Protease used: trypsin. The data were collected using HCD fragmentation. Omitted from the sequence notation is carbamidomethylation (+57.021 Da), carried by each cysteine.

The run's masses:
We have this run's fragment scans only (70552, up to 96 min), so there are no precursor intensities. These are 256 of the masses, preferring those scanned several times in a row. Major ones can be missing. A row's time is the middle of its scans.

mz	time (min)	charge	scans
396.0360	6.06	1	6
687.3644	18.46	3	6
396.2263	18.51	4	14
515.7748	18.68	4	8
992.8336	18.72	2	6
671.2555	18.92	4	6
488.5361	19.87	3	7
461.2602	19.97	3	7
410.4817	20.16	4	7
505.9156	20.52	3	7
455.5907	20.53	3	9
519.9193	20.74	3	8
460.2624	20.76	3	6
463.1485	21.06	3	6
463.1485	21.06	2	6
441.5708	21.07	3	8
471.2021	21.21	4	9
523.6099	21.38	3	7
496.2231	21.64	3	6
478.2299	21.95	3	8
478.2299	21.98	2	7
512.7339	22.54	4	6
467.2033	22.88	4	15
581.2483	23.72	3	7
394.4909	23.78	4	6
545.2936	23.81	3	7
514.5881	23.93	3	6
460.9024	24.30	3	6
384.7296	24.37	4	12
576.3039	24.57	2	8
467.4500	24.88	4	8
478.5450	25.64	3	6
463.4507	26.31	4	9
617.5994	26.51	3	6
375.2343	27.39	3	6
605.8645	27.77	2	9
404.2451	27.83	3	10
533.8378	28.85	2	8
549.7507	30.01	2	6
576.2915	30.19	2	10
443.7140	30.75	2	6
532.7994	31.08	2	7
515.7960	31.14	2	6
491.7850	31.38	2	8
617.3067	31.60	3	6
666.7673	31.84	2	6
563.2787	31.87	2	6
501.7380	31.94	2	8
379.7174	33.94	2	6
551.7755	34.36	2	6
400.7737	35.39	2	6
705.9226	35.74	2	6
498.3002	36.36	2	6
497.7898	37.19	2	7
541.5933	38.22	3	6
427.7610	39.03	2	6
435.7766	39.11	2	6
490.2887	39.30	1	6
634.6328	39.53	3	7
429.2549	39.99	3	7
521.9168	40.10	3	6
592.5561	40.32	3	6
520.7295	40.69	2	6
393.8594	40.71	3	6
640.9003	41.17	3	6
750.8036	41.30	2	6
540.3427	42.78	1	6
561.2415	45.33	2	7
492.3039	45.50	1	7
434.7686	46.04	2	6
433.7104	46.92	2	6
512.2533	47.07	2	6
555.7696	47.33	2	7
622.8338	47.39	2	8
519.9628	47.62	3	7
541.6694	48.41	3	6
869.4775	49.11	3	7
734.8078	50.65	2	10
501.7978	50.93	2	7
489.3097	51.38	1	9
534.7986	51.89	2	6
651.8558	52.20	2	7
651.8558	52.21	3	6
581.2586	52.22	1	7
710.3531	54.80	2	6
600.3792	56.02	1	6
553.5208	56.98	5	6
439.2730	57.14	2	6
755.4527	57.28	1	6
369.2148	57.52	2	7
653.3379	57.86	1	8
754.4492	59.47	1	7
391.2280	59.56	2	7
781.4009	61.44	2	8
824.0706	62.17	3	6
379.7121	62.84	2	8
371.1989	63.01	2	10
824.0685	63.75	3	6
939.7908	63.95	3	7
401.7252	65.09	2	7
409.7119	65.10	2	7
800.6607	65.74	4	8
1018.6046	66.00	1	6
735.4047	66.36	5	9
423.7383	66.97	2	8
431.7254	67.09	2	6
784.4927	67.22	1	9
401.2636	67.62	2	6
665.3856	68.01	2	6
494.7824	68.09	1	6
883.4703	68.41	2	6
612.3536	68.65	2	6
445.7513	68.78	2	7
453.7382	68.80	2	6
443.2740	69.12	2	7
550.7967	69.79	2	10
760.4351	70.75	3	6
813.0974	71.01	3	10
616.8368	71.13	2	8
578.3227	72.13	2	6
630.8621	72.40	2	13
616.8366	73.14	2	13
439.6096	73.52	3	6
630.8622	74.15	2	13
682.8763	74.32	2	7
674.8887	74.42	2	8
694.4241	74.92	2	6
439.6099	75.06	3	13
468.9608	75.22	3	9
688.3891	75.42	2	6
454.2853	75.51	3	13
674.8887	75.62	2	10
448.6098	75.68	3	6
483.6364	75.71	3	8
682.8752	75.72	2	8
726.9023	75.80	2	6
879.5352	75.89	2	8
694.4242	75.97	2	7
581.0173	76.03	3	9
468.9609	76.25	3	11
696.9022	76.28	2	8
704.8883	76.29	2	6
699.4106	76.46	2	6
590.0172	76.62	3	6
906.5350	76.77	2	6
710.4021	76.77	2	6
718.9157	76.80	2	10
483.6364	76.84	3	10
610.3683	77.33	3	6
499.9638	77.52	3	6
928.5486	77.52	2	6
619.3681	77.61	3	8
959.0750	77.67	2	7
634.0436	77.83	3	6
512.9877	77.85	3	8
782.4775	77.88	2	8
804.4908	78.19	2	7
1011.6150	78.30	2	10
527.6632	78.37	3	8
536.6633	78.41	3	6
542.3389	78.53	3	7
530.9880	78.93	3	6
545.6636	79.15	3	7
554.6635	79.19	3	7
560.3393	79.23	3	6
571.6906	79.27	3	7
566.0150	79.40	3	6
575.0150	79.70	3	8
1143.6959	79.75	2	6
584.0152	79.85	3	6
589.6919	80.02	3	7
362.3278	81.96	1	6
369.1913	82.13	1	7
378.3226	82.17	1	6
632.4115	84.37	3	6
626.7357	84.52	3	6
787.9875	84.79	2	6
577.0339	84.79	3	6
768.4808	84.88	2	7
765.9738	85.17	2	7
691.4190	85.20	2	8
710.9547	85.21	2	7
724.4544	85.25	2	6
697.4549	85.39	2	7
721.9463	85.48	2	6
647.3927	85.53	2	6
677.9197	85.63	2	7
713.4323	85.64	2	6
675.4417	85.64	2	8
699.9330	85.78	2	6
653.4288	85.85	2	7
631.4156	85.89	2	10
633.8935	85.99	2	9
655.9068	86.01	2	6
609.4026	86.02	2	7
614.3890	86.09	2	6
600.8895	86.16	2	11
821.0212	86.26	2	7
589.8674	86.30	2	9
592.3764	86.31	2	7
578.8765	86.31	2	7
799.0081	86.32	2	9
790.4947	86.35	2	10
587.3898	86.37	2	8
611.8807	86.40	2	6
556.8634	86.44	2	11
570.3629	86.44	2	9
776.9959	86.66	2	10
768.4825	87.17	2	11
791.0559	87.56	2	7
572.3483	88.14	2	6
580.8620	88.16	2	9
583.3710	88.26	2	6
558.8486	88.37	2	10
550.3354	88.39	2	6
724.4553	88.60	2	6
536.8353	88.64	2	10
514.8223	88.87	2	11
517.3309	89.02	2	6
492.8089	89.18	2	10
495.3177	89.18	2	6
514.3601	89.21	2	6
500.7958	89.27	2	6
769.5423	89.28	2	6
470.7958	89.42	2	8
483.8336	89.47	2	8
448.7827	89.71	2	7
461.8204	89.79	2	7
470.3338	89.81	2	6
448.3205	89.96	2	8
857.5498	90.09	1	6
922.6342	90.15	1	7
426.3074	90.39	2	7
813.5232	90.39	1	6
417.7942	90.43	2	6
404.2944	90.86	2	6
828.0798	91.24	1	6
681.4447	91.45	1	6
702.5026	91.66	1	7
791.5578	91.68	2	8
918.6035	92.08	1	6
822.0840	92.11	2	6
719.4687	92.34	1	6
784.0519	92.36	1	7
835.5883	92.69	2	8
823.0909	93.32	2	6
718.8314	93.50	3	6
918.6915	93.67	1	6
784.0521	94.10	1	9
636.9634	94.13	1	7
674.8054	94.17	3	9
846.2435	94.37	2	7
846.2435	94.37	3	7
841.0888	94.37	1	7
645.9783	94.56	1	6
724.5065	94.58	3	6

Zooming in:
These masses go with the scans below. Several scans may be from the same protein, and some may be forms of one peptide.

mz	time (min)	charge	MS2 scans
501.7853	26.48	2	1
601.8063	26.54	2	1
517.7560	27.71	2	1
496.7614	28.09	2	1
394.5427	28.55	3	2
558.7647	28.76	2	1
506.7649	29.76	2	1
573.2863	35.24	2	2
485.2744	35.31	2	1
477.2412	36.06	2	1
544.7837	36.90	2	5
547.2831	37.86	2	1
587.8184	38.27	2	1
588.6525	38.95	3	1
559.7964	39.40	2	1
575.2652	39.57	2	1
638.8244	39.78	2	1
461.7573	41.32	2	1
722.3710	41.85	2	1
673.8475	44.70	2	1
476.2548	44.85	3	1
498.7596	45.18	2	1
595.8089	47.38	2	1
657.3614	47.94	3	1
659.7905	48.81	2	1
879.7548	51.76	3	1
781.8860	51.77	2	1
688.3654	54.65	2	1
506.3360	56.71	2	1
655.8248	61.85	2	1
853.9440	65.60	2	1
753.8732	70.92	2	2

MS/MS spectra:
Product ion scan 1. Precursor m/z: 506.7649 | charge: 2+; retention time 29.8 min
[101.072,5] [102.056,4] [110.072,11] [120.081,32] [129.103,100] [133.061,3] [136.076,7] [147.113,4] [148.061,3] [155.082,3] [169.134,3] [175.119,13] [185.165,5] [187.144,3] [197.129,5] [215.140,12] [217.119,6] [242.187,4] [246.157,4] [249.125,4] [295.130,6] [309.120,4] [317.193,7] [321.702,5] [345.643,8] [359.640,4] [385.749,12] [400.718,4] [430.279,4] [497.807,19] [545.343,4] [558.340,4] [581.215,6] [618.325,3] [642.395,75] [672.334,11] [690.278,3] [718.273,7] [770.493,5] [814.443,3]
Putative peptide: [Gln->pyro-Glu]-QSQQQLAAR
Conf.: very likely, 90%
Lower-ranked matches: none
Marked peaks:
101.072 imm Q
175.119 y1
246.157 y2
309.120 b3-18
317.193 y3
430.279 y4
558.340 y5

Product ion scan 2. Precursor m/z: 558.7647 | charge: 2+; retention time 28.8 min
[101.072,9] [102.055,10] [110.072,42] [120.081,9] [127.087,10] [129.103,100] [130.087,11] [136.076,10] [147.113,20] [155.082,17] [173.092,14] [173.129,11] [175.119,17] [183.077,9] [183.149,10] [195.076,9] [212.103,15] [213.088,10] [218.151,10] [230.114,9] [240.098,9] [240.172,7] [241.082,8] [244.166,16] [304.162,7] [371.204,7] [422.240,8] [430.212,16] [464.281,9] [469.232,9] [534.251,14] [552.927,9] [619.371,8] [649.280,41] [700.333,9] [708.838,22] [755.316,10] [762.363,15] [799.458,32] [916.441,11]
Putative peptide: EAGPIDTEER
Conf.: near certain, 99%
Lower-ranked matches: none
Marked peaks:
102.055 a1
173.092 a2
175.119 y1
183.077 b2-18
230.114 a3
240.098 b3-18
304.162 y2
430.212 y7(2+)
534.251 y4
649.280 y5
762.363 y6
916.441 y8

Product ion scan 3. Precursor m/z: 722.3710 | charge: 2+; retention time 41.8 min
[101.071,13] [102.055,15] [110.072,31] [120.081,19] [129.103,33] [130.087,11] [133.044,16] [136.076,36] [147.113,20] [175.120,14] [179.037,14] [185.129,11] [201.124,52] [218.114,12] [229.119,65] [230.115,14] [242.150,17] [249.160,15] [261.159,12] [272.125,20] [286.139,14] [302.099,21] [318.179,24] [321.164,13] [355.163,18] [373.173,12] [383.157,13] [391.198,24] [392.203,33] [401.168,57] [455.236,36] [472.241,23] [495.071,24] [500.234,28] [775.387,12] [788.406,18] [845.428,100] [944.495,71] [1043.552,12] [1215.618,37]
Putative peptide: VEGDVVGGYLHGNK
Conf.: near certain, 99%
Lower-ranked matches: none
Marked peaks:
102.055 imm E
110.072 imm H
129.103 y1-18
130.087 y1-17
136.076 imm Y
147.113 y1
201.124 a2
229.119 b2
261.159 y2
272.125 int GDV
286.139 b3
302.099 int EGD
318.179 y3
373.173 a4
383.157 b4-18
391.198 int GGYL
401.168 b4
455.236 y4
472.241 a5
500.234 b5
788.406 y7
845.428 y8
944.495 y9
1215.618 y12

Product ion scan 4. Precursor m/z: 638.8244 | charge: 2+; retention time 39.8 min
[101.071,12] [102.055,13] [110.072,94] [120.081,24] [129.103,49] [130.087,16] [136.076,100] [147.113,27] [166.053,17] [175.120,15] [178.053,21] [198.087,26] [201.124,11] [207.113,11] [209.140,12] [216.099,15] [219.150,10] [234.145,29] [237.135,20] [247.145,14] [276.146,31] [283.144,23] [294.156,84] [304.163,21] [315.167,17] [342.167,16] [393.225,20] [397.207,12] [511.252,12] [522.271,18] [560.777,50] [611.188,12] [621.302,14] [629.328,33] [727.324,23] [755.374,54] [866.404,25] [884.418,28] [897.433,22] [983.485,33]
Putative peptide: GVHVEPFGGYSK
Conf.: near certain, 99%
Lower-ranked matches: none
Marked peaks:
102.055 imm E
110.072 imm H
120.081 imm F
129.103 a2
130.087 y1-17
136.076 imm Y
147.113 y1
209.140 int VH-28
234.145 y2
237.135 int VH
276.146 b3-18
294.156 b3
393.225 b4
397.207 y3
511.252 y5
522.271 b5
560.777 y10(2+)
755.374 y7
866.404 y8-18
884.418 y8
983.485 y9

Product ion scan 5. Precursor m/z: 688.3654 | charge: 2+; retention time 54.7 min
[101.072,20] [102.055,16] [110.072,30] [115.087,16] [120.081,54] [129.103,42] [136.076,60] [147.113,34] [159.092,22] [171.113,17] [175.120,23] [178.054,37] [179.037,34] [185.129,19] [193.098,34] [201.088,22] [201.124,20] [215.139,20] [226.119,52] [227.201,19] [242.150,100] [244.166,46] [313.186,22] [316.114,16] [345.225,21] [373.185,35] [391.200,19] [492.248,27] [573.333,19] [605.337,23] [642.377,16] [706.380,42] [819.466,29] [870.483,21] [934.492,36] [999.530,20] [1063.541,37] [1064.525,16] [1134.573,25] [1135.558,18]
Putative peptide: AGLAEDLTLTM[Oxidation]PK
Conf.: near certain, 99%
Lower-ranked matches: none
Marked peaks:
101.072 a2
102.055 imm E
129.103 y1-18
147.113 y1
242.150 b3
244.166 y2
313.186 b4
316.114 int AED
391.200 y3
492.248 y4
605.337 y5
706.380 y6
819.466 y7
934.492 y8
999.530 y9-64
1063.541 y9
1134.573 y10

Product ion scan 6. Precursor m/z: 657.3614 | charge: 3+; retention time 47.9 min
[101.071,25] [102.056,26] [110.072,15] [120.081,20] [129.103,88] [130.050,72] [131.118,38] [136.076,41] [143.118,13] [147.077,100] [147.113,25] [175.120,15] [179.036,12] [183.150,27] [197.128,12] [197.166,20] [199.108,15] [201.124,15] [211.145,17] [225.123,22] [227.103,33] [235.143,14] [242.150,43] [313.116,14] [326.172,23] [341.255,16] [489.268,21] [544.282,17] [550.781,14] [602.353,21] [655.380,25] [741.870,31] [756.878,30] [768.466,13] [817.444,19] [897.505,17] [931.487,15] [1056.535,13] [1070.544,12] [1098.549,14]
Putative peptide: KVAVEQLEAANSQIDQVK
Conf.: very likely, 90%
Lower-ranked matches: none
Marked peaks:
101.071 imm Q
102.056 imm E
129.103 y1-18
147.113 y1
211.145 b2-17
489.268 y4
602.353 y5
655.380 b6
768.466 b7
817.444 y7
897.505 b8
931.487 y8
1056.535 y10-17

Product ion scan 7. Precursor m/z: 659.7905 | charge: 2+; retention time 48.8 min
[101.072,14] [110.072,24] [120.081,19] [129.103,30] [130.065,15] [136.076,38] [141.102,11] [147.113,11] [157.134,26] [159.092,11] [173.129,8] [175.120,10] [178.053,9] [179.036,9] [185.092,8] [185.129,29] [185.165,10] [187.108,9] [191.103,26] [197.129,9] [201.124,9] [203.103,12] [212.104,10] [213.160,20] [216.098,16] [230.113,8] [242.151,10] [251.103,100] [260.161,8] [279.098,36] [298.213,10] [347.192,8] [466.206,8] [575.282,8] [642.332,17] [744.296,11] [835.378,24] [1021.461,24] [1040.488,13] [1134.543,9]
Putative peptide: DYAQEHPWTTA
Conf.: long shot, 35%
Lower-ranked matches: none
Marked peaks:
101.072 imm Q
110.072 imm H
136.076 imm Y
159.092 imm W
191.103 y2
251.103 a2
279.098 b2
466.206 int AQEH
575.282 y5
744.296 b6
1040.488 y9

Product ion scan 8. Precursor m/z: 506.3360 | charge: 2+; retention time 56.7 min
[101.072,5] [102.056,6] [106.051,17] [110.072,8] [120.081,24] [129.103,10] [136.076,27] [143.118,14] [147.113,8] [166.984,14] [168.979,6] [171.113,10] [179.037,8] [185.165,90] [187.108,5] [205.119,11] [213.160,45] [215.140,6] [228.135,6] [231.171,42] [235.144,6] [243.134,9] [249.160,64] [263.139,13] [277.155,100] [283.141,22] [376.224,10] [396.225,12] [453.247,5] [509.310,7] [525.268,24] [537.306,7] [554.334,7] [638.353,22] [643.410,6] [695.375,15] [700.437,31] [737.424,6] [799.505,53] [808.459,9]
Putative peptide: LVVGGINLVK
Conf.: very likely, 90%
Lower-ranked matches: none
Marked peaks:
129.103 y1-18
147.113 y1
185.165 a2
213.160 b2
228.135 int GGI
643.410 y6
700.437 y7
799.505 y8

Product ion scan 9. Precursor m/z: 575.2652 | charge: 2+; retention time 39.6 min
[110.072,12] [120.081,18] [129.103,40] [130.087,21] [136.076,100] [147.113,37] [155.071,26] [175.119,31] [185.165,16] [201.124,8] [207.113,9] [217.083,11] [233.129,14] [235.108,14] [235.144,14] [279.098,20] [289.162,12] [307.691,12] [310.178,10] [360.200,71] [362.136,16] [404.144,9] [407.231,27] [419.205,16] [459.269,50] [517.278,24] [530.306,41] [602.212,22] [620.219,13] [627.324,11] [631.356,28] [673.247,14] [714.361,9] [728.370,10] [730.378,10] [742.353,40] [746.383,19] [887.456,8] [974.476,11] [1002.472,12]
Putative peptide: [Gln->pyro-Glu]-QEYDTAVANR
Conf.: near certain, 99%
Lower-ranked matches: none
Marked peaks:
136.076 imm Y
175.119 y1
217.083 int DT
279.098 int YD
289.162 y2
360.200 y3
404.144 b3
459.269 y4
530.306 y5
602.212 b5-18
620.219 b5
631.356 y6
673.247 b6-18
728.370 y7-18
746.383 y7

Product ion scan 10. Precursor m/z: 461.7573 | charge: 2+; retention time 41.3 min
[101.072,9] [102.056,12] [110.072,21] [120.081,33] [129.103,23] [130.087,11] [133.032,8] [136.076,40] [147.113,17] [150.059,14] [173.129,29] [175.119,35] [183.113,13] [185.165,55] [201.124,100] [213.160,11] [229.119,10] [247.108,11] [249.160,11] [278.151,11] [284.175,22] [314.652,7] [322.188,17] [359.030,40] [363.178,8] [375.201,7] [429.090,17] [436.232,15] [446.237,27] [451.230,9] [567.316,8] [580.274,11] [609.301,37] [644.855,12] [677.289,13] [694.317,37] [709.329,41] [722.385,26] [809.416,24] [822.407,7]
Putative peptide: LSLYAAER
Conf.: near certain, 99%
Lower-ranked matches: none
Marked peaks:
102.056 imm E
136.076 imm Y
173.129 a2
175.119 y1
183.113 b2-18
201.124 b2
375.201 y3
446.237 y4
609.301 y5
722.385 y6
809.416 y7

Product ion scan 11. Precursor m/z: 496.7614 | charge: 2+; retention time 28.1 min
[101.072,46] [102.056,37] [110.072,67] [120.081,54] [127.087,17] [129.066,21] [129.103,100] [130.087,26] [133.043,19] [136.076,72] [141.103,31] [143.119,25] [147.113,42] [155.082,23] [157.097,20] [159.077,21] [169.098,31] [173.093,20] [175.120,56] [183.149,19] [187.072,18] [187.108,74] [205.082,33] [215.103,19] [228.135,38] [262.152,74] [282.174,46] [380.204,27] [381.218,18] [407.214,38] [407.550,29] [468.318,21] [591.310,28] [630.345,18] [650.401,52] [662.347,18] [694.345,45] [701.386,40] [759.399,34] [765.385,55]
Putative peptide: AGVASM[Oxidation]IAEK
Conf.: very likely, 90%
Lower-ranked matches: none
Marked peaks:
101.072 a2
102.056 imm E
129.066 b2
129.103 y1-18
130.087 y1-17
147.113 y1
228.135 b3
630.345 y6-64
694.345 y6
701.386 y7-64
765.385 y7

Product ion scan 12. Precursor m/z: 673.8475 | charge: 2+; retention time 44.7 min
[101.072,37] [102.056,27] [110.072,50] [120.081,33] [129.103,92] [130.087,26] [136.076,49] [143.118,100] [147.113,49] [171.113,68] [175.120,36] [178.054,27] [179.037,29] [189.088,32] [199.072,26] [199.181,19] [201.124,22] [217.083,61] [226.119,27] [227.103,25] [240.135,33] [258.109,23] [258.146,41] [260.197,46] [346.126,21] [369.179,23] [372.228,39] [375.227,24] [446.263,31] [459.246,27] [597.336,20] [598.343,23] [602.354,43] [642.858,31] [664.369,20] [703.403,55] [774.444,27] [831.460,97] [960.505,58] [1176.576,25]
Putative peptide: GLSEEGATGVADLK
Conf.: near certain, 99%
Lower-ranked matches: none
Marked peaks:
102.056 imm E
129.103 y1-18
130.087 y1-17
143.118 a2
147.113 y1
171.113 b2
189.088 int SE-28
199.072 int SE-18
201.124 int LS
217.083 int SE
240.135 b3-18
258.109 int EGA
258.146 b3
260.197 y2
346.126 int SEE
369.179 b4-18
375.227 y3
446.263 y4
602.354 y6
703.403 y7
774.444 y8
831.460 y9
960.505 y10
1176.576 y12

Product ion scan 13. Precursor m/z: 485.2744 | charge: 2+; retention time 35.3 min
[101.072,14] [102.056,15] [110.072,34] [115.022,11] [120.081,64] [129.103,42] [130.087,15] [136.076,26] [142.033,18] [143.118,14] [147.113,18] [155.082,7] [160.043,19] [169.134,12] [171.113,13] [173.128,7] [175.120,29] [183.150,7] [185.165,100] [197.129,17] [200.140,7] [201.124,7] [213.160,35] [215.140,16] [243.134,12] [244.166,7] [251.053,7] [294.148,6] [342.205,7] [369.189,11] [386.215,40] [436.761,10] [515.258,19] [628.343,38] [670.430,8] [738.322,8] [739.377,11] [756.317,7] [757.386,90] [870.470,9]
Putative peptide: VIEIEPNR
Conf.: near certain, 99%
Lower-ranked matches: none
Marked peaks:
102.056 imm E
175.120 y1
185.165 a2
213.160 b2
215.140 int IE-28
243.134 int IE
342.205 b3
369.189 y3-17
386.215 y3
515.258 y4
628.343 y5
739.377 y6-18
757.386 y6
870.470 y7

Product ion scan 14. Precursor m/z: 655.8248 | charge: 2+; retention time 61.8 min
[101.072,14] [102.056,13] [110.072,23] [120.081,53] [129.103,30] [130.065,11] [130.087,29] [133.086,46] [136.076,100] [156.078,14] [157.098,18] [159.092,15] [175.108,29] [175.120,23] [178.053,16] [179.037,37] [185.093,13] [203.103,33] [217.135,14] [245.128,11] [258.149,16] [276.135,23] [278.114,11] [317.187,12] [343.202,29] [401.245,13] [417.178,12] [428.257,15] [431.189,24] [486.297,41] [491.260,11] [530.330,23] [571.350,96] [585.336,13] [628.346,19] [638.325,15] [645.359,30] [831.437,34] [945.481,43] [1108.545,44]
Putative peptide: TTYNWDLIER
Conf.: near certain, 99%
Lower-ranked matches: none
Marked peaks:
102.056 imm E
136.076 imm Y
159.092 imm W
175.108 a2
175.120 y1
185.093 b2-18
203.103 b2
530.330 y4
645.359 y5
831.437 y6
945.481 y7
1108.545 y8

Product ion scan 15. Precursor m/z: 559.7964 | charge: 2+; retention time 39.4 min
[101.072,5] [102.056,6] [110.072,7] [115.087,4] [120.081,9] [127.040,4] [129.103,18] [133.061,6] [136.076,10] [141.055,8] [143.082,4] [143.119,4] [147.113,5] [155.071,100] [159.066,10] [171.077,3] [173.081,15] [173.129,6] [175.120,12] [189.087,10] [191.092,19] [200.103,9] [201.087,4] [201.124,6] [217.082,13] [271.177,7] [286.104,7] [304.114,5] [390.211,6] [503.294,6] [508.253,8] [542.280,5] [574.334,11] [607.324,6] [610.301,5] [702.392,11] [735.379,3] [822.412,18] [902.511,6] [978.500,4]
Putative peptide: SESLQALSAGR
Conf.: near certain, 99%
Lower-ranked matches: none
Marked peaks:
101.072 imm Q
102.056 imm E
175.120 y1
189.087 a2
217.082 b2
286.104 b3-18
304.114 b3
390.211 y4
503.294 y5
574.334 y6
702.392 y7
902.511 y9

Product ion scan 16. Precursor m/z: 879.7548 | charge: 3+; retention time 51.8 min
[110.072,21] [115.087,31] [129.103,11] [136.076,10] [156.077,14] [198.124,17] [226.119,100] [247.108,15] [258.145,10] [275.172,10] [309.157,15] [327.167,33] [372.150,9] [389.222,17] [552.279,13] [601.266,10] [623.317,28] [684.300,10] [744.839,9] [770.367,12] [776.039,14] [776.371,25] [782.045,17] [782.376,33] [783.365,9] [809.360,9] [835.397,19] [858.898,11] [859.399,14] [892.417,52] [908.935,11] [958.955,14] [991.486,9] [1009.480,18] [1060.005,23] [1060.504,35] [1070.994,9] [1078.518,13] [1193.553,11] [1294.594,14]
Putative peptide: QYPQTTTTVEGHTDSVGPDAYNQK
Conf.: very likely, 90%
Lower-ranked matches: none
Marked peaks:
110.072 imm H
129.103 y1-18
136.076 imm Y
198.124 int PQ-28
226.119 int PQ
258.145 y2-17
275.172 y2
309.157 int PQT-18
327.167 int PQT
552.279 y4
601.266 b5-17
623.317 y5
744.839 y14(2+)
809.360 y15(2+)
835.397 y7
858.898 y16(2+)
859.399 y16(2+) M+1
892.417 y8
991.486 y9
1060.504 y10-18
1078.518 y10
1193.553 y11
1294.594 y12

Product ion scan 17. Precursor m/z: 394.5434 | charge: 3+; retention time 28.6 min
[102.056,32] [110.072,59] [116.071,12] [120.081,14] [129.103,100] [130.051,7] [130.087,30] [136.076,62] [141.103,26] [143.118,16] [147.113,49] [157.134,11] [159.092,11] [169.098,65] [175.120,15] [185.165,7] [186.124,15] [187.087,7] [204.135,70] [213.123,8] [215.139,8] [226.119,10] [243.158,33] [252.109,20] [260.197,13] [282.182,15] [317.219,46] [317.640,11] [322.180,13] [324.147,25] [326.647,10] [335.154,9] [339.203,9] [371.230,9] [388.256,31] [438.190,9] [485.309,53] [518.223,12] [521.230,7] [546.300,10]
Putative peptide: AWHNTSPAIGK
Conf.: near certain, 99%
Lower-ranked matches: none
Marked peaks:
110.072 imm H
129.103 y1-18
130.087 y1-17
141.103 int PA-28
147.113 y1
159.092 imm W
169.098 int PA
186.124 y2-18
204.135 y2
243.158 y5(2+)
252.109 int HN
282.182 int PAI
317.219 y3
324.147 int WH
339.203 int PAIG
371.230 y4-17
388.256 y4
438.190 int WHN
485.309 y5

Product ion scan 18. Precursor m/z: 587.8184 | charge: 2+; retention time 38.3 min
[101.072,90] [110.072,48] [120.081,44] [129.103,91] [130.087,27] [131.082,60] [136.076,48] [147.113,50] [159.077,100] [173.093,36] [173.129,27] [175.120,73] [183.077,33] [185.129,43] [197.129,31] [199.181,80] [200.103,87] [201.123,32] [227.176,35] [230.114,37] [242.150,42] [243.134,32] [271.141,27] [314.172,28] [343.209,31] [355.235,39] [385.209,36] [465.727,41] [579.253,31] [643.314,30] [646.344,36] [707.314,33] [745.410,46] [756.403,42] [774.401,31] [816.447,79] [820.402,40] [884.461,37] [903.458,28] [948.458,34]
Putative peptide: SAAQAVEEQIK as its M+1 isotope
Conf.: very likely, 90%
Lower-ranked matches: none
Marked peaks:
101.072 imm Q
129.103 y1-18
130.087 y1-17
131.082 a2
147.113 y1
159.077 b2
230.114 b3
271.141 int AAQ
646.344 y5
745.410 y6
816.447 y7
Likely interfering peptide: LLQLQEQM[Oxidation]R/2 at m/z 587.82, with y1 175.120, b2 227.176, b3 355.235, y4 579.253, y5 707.314, y6 820.402, y7 948.458

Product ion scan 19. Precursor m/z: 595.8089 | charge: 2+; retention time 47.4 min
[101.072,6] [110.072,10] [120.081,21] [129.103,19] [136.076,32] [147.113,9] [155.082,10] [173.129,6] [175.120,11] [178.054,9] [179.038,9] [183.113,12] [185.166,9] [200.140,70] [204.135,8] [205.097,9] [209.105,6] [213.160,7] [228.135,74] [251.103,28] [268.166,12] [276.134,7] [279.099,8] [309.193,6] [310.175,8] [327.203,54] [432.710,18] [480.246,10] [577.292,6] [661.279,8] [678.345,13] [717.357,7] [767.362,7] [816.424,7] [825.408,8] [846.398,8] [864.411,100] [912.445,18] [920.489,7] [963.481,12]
Putative peptide: NLVPGTEFEGK
Conf.: near certain, 99%
Lower-ranked matches: none
Marked peaks:
120.081 imm F
129.103 y1-18
147.113 y1
155.082 int PG
185.166 int LV-28
200.140 a2
204.135 y2
213.160 int LV
228.135 b2
309.193 b3-18
310.175 b3-17
327.203 b3
432.710 y8(2+)
480.246 y4
767.362 y7
846.398 y8-18
864.411 y8
963.481 y9

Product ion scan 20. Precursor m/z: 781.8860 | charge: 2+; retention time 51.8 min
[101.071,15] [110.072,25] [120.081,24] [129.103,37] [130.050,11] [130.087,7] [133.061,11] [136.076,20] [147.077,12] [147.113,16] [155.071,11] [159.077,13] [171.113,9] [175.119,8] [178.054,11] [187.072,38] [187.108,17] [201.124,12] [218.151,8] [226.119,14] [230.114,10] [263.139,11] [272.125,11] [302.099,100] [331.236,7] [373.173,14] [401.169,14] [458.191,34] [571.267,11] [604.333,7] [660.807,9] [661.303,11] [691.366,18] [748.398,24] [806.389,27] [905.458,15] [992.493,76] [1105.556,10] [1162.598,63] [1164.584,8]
Putative peptide: DADVGISVDSGTDIAK
Conf.: near certain, 99%
Lower-ranked matches: none
Marked peaks:
129.103 y1-18
130.087 y1-17
147.113 y1
159.077 a2
171.113 int GI
187.072 b2
187.108 int SV
201.124 y2-17
218.151 y2
272.125 int DVG
302.099 b3
331.236 y3
373.173 a4
401.169 b4
458.191 b5
604.333 y6
691.366 y7
806.389 y8
905.458 y9
992.493 y10
1162.598 y12

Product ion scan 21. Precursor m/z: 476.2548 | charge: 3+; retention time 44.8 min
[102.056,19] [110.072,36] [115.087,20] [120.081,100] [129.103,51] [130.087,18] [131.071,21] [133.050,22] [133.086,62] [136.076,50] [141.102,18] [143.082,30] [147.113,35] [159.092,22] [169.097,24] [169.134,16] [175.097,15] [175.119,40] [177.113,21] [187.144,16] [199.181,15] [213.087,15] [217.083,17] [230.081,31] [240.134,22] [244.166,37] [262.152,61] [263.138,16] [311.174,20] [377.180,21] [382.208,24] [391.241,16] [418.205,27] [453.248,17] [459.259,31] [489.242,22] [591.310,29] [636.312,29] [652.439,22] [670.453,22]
Putative peptide: AAAPAAAAPVFAAGDR
Conf.: near certain, 99%
Lower-ranked matches: none
Marked peaks:
115.087 a2
120.081 imm F
143.082 b2
175.119 y1
240.134 int AAP
311.174 b4
382.208 b5
418.205 y4
453.248 b6
489.242 y5
636.312 y6

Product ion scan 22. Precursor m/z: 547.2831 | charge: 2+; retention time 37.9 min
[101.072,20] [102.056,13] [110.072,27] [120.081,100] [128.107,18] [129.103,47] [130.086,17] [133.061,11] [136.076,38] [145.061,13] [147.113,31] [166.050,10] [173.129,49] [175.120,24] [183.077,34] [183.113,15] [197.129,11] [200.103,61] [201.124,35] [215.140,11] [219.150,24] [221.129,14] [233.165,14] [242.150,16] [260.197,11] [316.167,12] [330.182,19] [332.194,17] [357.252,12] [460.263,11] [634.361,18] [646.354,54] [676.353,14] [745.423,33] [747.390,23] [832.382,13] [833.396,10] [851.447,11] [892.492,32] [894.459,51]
Putative peptide: AQFASEAELK
Conf.: near certain, 99%
Lower-ranked matches: none
Marked peaks:
101.072 imm Q
102.056 imm E
120.081 imm F
129.103 y1-18
130.086 y1-17
147.113 y1
183.077 b2-17
200.103 b2
260.197 y2
676.353 y6
747.390 y7
894.459 y8

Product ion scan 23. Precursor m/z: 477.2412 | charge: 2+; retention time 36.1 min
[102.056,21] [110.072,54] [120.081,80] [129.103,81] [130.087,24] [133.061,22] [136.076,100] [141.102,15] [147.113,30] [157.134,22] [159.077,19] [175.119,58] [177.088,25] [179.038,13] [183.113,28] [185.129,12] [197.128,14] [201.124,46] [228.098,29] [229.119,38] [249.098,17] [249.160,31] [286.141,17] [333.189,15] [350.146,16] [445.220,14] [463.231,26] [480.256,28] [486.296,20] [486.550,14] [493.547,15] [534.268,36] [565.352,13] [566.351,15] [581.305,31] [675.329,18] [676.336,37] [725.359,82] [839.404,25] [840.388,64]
Putative peptide: LDGSTFTGR
Conf.: near certain, 99%
Lower-ranked matches: none
Marked peaks:
120.081 imm F
175.119 y1
201.124 a2
229.119 b2
286.141 b3
333.189 y3
463.231 y4-17
480.256 y4
581.305 y5
725.359 y7
840.388 y8

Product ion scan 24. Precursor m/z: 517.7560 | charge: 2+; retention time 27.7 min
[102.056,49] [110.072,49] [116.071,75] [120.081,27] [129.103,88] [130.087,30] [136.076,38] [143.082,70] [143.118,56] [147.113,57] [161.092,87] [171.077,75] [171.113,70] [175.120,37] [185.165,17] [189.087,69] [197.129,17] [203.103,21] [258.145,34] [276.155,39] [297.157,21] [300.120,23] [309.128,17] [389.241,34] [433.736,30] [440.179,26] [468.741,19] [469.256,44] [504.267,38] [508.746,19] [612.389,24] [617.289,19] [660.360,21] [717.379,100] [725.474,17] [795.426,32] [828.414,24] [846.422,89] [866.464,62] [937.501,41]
Putative peptide: STEGGVDIEK
Conf.: near certain, 99%
Lower-ranked matches: none
Marked peaks:
102.056 imm E
129.103 y1-18
130.087 y1-17
147.113 y1
161.092 a2
171.077 b2-18
189.087 b2
258.145 y2-18
276.155 y2
300.120 b3-18
389.241 y3
504.267 y4
508.746 precursor-18(2+)
660.360 y6
717.379 y7
828.414 y8-18
846.422 y8

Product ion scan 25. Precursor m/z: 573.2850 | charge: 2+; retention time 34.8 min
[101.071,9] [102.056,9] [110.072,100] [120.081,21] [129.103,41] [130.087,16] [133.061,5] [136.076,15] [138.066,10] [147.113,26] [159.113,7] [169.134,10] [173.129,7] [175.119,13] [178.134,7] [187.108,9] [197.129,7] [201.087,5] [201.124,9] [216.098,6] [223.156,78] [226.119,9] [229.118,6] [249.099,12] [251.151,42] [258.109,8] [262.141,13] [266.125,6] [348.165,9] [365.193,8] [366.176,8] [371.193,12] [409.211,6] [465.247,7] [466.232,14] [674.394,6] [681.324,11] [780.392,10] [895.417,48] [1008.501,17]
Putative peptide: HIDVSQGFDK
Conf.: near certain, 99%
Lower-ranked matches: none
Marked peaks:
101.071 imm Q
110.072 imm H
120.081 imm F
129.103 y1-18
130.087 y1-17
147.113 y1
159.113 int VS-28
187.108 int VS
201.124 int ID-28
216.098 int SQ
223.156 a2
229.118 int ID
251.151 b2
262.141 y2
348.165 b3-18
366.176 b3
409.211 y3
465.247 b4
466.232 y4
681.324 y6
780.392 y7
895.417 y8
1008.501 y9

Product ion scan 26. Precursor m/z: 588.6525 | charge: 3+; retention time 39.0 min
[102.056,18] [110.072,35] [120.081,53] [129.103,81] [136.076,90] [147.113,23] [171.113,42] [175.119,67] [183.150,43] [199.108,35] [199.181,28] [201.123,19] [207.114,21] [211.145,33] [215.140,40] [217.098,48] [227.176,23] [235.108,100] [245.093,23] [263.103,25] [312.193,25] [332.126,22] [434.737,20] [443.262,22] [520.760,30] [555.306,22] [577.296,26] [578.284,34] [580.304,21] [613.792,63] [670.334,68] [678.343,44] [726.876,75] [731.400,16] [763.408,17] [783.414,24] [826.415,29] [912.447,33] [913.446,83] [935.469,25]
Putative peptide: TPILIADGDHDEAIKR
Conf.: near certain, 99%
Lower-ranked matches: none
Marked peaks:
102.056 imm E
110.072 imm H
171.113 a2
175.119 y1
199.108 b2
312.193 b3
434.737 y7(2+)
520.760 y9(2+)
613.792 y11(2+)
670.334 y12(2+)
726.876 y13(2+)
731.400 y6
783.414 y14(2+)

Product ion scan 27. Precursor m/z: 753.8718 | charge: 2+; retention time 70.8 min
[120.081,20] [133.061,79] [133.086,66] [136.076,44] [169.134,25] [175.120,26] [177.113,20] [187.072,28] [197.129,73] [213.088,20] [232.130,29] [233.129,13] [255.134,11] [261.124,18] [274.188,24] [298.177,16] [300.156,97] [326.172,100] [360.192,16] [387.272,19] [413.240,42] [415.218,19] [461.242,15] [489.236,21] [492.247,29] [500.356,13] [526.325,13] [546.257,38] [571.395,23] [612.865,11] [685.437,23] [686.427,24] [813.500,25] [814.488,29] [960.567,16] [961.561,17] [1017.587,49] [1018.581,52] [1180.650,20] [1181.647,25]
Putative peptide: DALIIESADSPYVN
Conf.: near certain, 99%
Lower-ranked matches: none
Marked peaks:
133.061 y1
136.076 imm Y
187.072 b2
232.130 y2
300.156 b3
360.192 int PYV
413.240 b4
492.247 y4
526.325 b5

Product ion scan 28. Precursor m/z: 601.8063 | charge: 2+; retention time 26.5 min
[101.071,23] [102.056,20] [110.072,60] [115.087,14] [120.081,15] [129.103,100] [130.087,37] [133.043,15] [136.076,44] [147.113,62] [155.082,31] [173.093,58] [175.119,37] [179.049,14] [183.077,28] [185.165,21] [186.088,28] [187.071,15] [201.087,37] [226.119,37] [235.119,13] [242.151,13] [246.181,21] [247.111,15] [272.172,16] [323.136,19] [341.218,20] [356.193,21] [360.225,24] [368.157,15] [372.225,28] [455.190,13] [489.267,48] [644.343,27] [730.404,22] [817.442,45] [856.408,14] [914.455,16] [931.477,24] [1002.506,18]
Compared with scan 6, this peptide measures about 767.46 Da lighter. Recurring here: scan 6's y1, y4, y7 and y8.
Putative peptide: EAANSQIDQVK
Conf.: near certain, 99%
Lower-ranked matches: none
Marked peaks:
101.071 imm Q
102.056 a1
129.103 y1-18
130.087 y1-17
147.113 y1
173.093 a2
183.077 b2-18
186.088 int AN
201.087 b2
242.151 int QI
246.181 y2
368.157 b4-18
455.190 b5-18
489.267 y4
730.404 y6
817.442 y7
914.455 y8-17
931.477 y8

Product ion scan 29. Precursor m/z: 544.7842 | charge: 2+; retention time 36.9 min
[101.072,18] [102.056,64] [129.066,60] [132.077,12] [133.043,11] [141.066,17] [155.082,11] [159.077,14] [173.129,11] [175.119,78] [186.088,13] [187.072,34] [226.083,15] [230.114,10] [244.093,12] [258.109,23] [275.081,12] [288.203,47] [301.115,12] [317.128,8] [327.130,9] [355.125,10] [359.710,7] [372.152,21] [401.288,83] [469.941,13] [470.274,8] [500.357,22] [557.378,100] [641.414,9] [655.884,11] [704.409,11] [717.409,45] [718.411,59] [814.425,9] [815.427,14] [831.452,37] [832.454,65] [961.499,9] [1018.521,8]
Putative peptide: AGENCGVLLR
Conf.: near certain, 99%
Lower-ranked matches: none
Marked peaks:
101.072 a2
102.056 imm E
129.066 b2
133.043 imm C(cam)
159.077 int GE-28
175.119 y1
187.072 int GE
226.083 int EN-18
230.114 a3
244.093 int EN
258.109 b3
275.081 int NC
288.203 y2
301.115 int GEN
317.128 int CGV
355.125 b4-17
372.152 b4
401.288 y3
500.357 y4
557.378 y5
717.409 y6
814.425 y7-17
831.452 y7

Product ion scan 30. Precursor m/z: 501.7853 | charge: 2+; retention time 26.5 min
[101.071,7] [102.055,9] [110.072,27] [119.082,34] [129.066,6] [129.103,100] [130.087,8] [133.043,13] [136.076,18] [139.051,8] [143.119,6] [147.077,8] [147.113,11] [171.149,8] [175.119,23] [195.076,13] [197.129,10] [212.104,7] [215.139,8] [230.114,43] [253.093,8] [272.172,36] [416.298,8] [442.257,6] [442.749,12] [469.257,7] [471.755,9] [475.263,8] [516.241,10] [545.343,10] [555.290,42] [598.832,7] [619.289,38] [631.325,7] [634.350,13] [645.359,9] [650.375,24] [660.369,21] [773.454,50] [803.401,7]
Putative peptide: TQLDEIRK
Conf.: near certain, 99%
Lower-ranked matches: none
Marked peaks:
101.071 imm Q
102.055 imm E
129.103 y1-18
130.087 y1-17
147.113 y1
212.104 b2-18
230.114 b2
416.298 y3
442.257 y7-18(2+)
442.749 y7-17(2+)
545.343 y4
660.369 y5
773.454 y6

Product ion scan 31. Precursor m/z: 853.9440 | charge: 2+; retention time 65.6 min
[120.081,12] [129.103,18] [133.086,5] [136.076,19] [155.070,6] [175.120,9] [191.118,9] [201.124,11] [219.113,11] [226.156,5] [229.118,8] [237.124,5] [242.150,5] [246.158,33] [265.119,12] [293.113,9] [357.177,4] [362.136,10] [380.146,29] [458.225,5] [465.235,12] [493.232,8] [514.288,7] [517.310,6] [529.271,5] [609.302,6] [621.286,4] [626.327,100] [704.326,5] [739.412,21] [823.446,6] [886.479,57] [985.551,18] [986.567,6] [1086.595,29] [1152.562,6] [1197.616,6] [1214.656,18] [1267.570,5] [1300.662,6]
Putative peptide: YTDIQTVFLPPADAR
Conf.: near certain, 99%
Lower-ranked matches: none
Marked peaks:
120.081 imm F
136.076 imm Y
175.120 y1
201.124 int TV
229.118 int DI
237.124 a2
242.150 int IQ
246.158 y2
265.119 b2
357.177 int DIQ
362.136 b3-18
380.146 b3
458.225 int TDIQ
465.235 a4
493.232 b4
529.271 y5
609.302 y6-17
621.286 b5
626.327 y6
704.326 b6-18
739.412 y7
886.479 y8
985.551 y9
1086.595 y10
1197.616 y11-17
1214.656 y11

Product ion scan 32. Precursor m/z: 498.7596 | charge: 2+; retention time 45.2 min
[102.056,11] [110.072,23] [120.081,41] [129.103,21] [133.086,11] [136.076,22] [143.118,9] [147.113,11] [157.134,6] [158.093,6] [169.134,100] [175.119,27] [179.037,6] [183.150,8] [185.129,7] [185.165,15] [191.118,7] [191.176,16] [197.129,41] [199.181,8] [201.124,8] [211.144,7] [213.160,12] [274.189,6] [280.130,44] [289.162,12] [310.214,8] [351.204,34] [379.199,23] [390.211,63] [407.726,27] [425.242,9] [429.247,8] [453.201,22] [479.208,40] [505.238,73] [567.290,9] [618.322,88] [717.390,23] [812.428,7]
Putative peptide: [Gln->pyro-Glu]-QAPVLDTGGR
Conf.: near certain, 99%
Lower-ranked matches: none
Marked peaks:
158.093 y1-17
169.134 int PV-28
175.119 y1
185.165 int VL-28
197.129 int PV
213.160 int VL
280.130 b3
289.162 y3
310.214 int PVL
351.204 a4
379.199 b4
390.211 y4
407.726 y8(2+)
425.242 int PVLD
505.238 y5
618.322 y6
717.390 y7

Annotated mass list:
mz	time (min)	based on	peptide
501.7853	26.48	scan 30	TQLDEIRK
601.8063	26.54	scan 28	EAANSQIDQVK
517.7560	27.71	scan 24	STEGGVDIEK
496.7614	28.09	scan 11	AGVASM[Oxidation]IAEK
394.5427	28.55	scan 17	AWHNTSPAIGK
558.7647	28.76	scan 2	EAGPIDTEER
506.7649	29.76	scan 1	[Gln->pyro-Glu]-QSQQQLAAR
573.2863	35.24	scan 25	HIDVSQGFDK
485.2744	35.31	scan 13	VIEIEPNR
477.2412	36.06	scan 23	LDGSTFTGR
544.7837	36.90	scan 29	AGENCGVLLR
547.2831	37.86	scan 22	AQFASEAELK
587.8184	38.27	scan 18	SAAQAVEEQIK as its M+1 isotope
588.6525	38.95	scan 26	TPILIADGDHDEAIKR
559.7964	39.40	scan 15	SESLQALSAGR
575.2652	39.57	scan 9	[Gln->pyro-Glu]-QEYDTAVANR
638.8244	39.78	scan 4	GVHVEPFGGYSK
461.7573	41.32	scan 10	LSLYAAER
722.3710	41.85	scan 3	VEGDVVGGYLHGNK
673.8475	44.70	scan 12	GLSEEGATGVADLK
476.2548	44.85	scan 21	AAAPAAAAPVFAAGDR
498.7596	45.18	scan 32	[Gln->pyro-Glu]-QAPVLDTGGR
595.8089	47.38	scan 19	NLVPGTEFEGK
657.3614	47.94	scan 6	KVAVEQLEAANSQIDQVK
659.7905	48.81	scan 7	DYAQEHPWTTA (only a guess)
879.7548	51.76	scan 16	QYPQTTTTVEGHTDSVGPDAYNQK
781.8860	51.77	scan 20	DADVGISVDSGTDIAK
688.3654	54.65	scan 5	AGLAEDLTLTM[Oxidation]PK
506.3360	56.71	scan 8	LVVGGINLVK
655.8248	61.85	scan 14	TTYNWDLIER
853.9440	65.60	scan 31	YTDIQTVFLPPADAR
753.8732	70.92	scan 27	DALIIESADSPYVN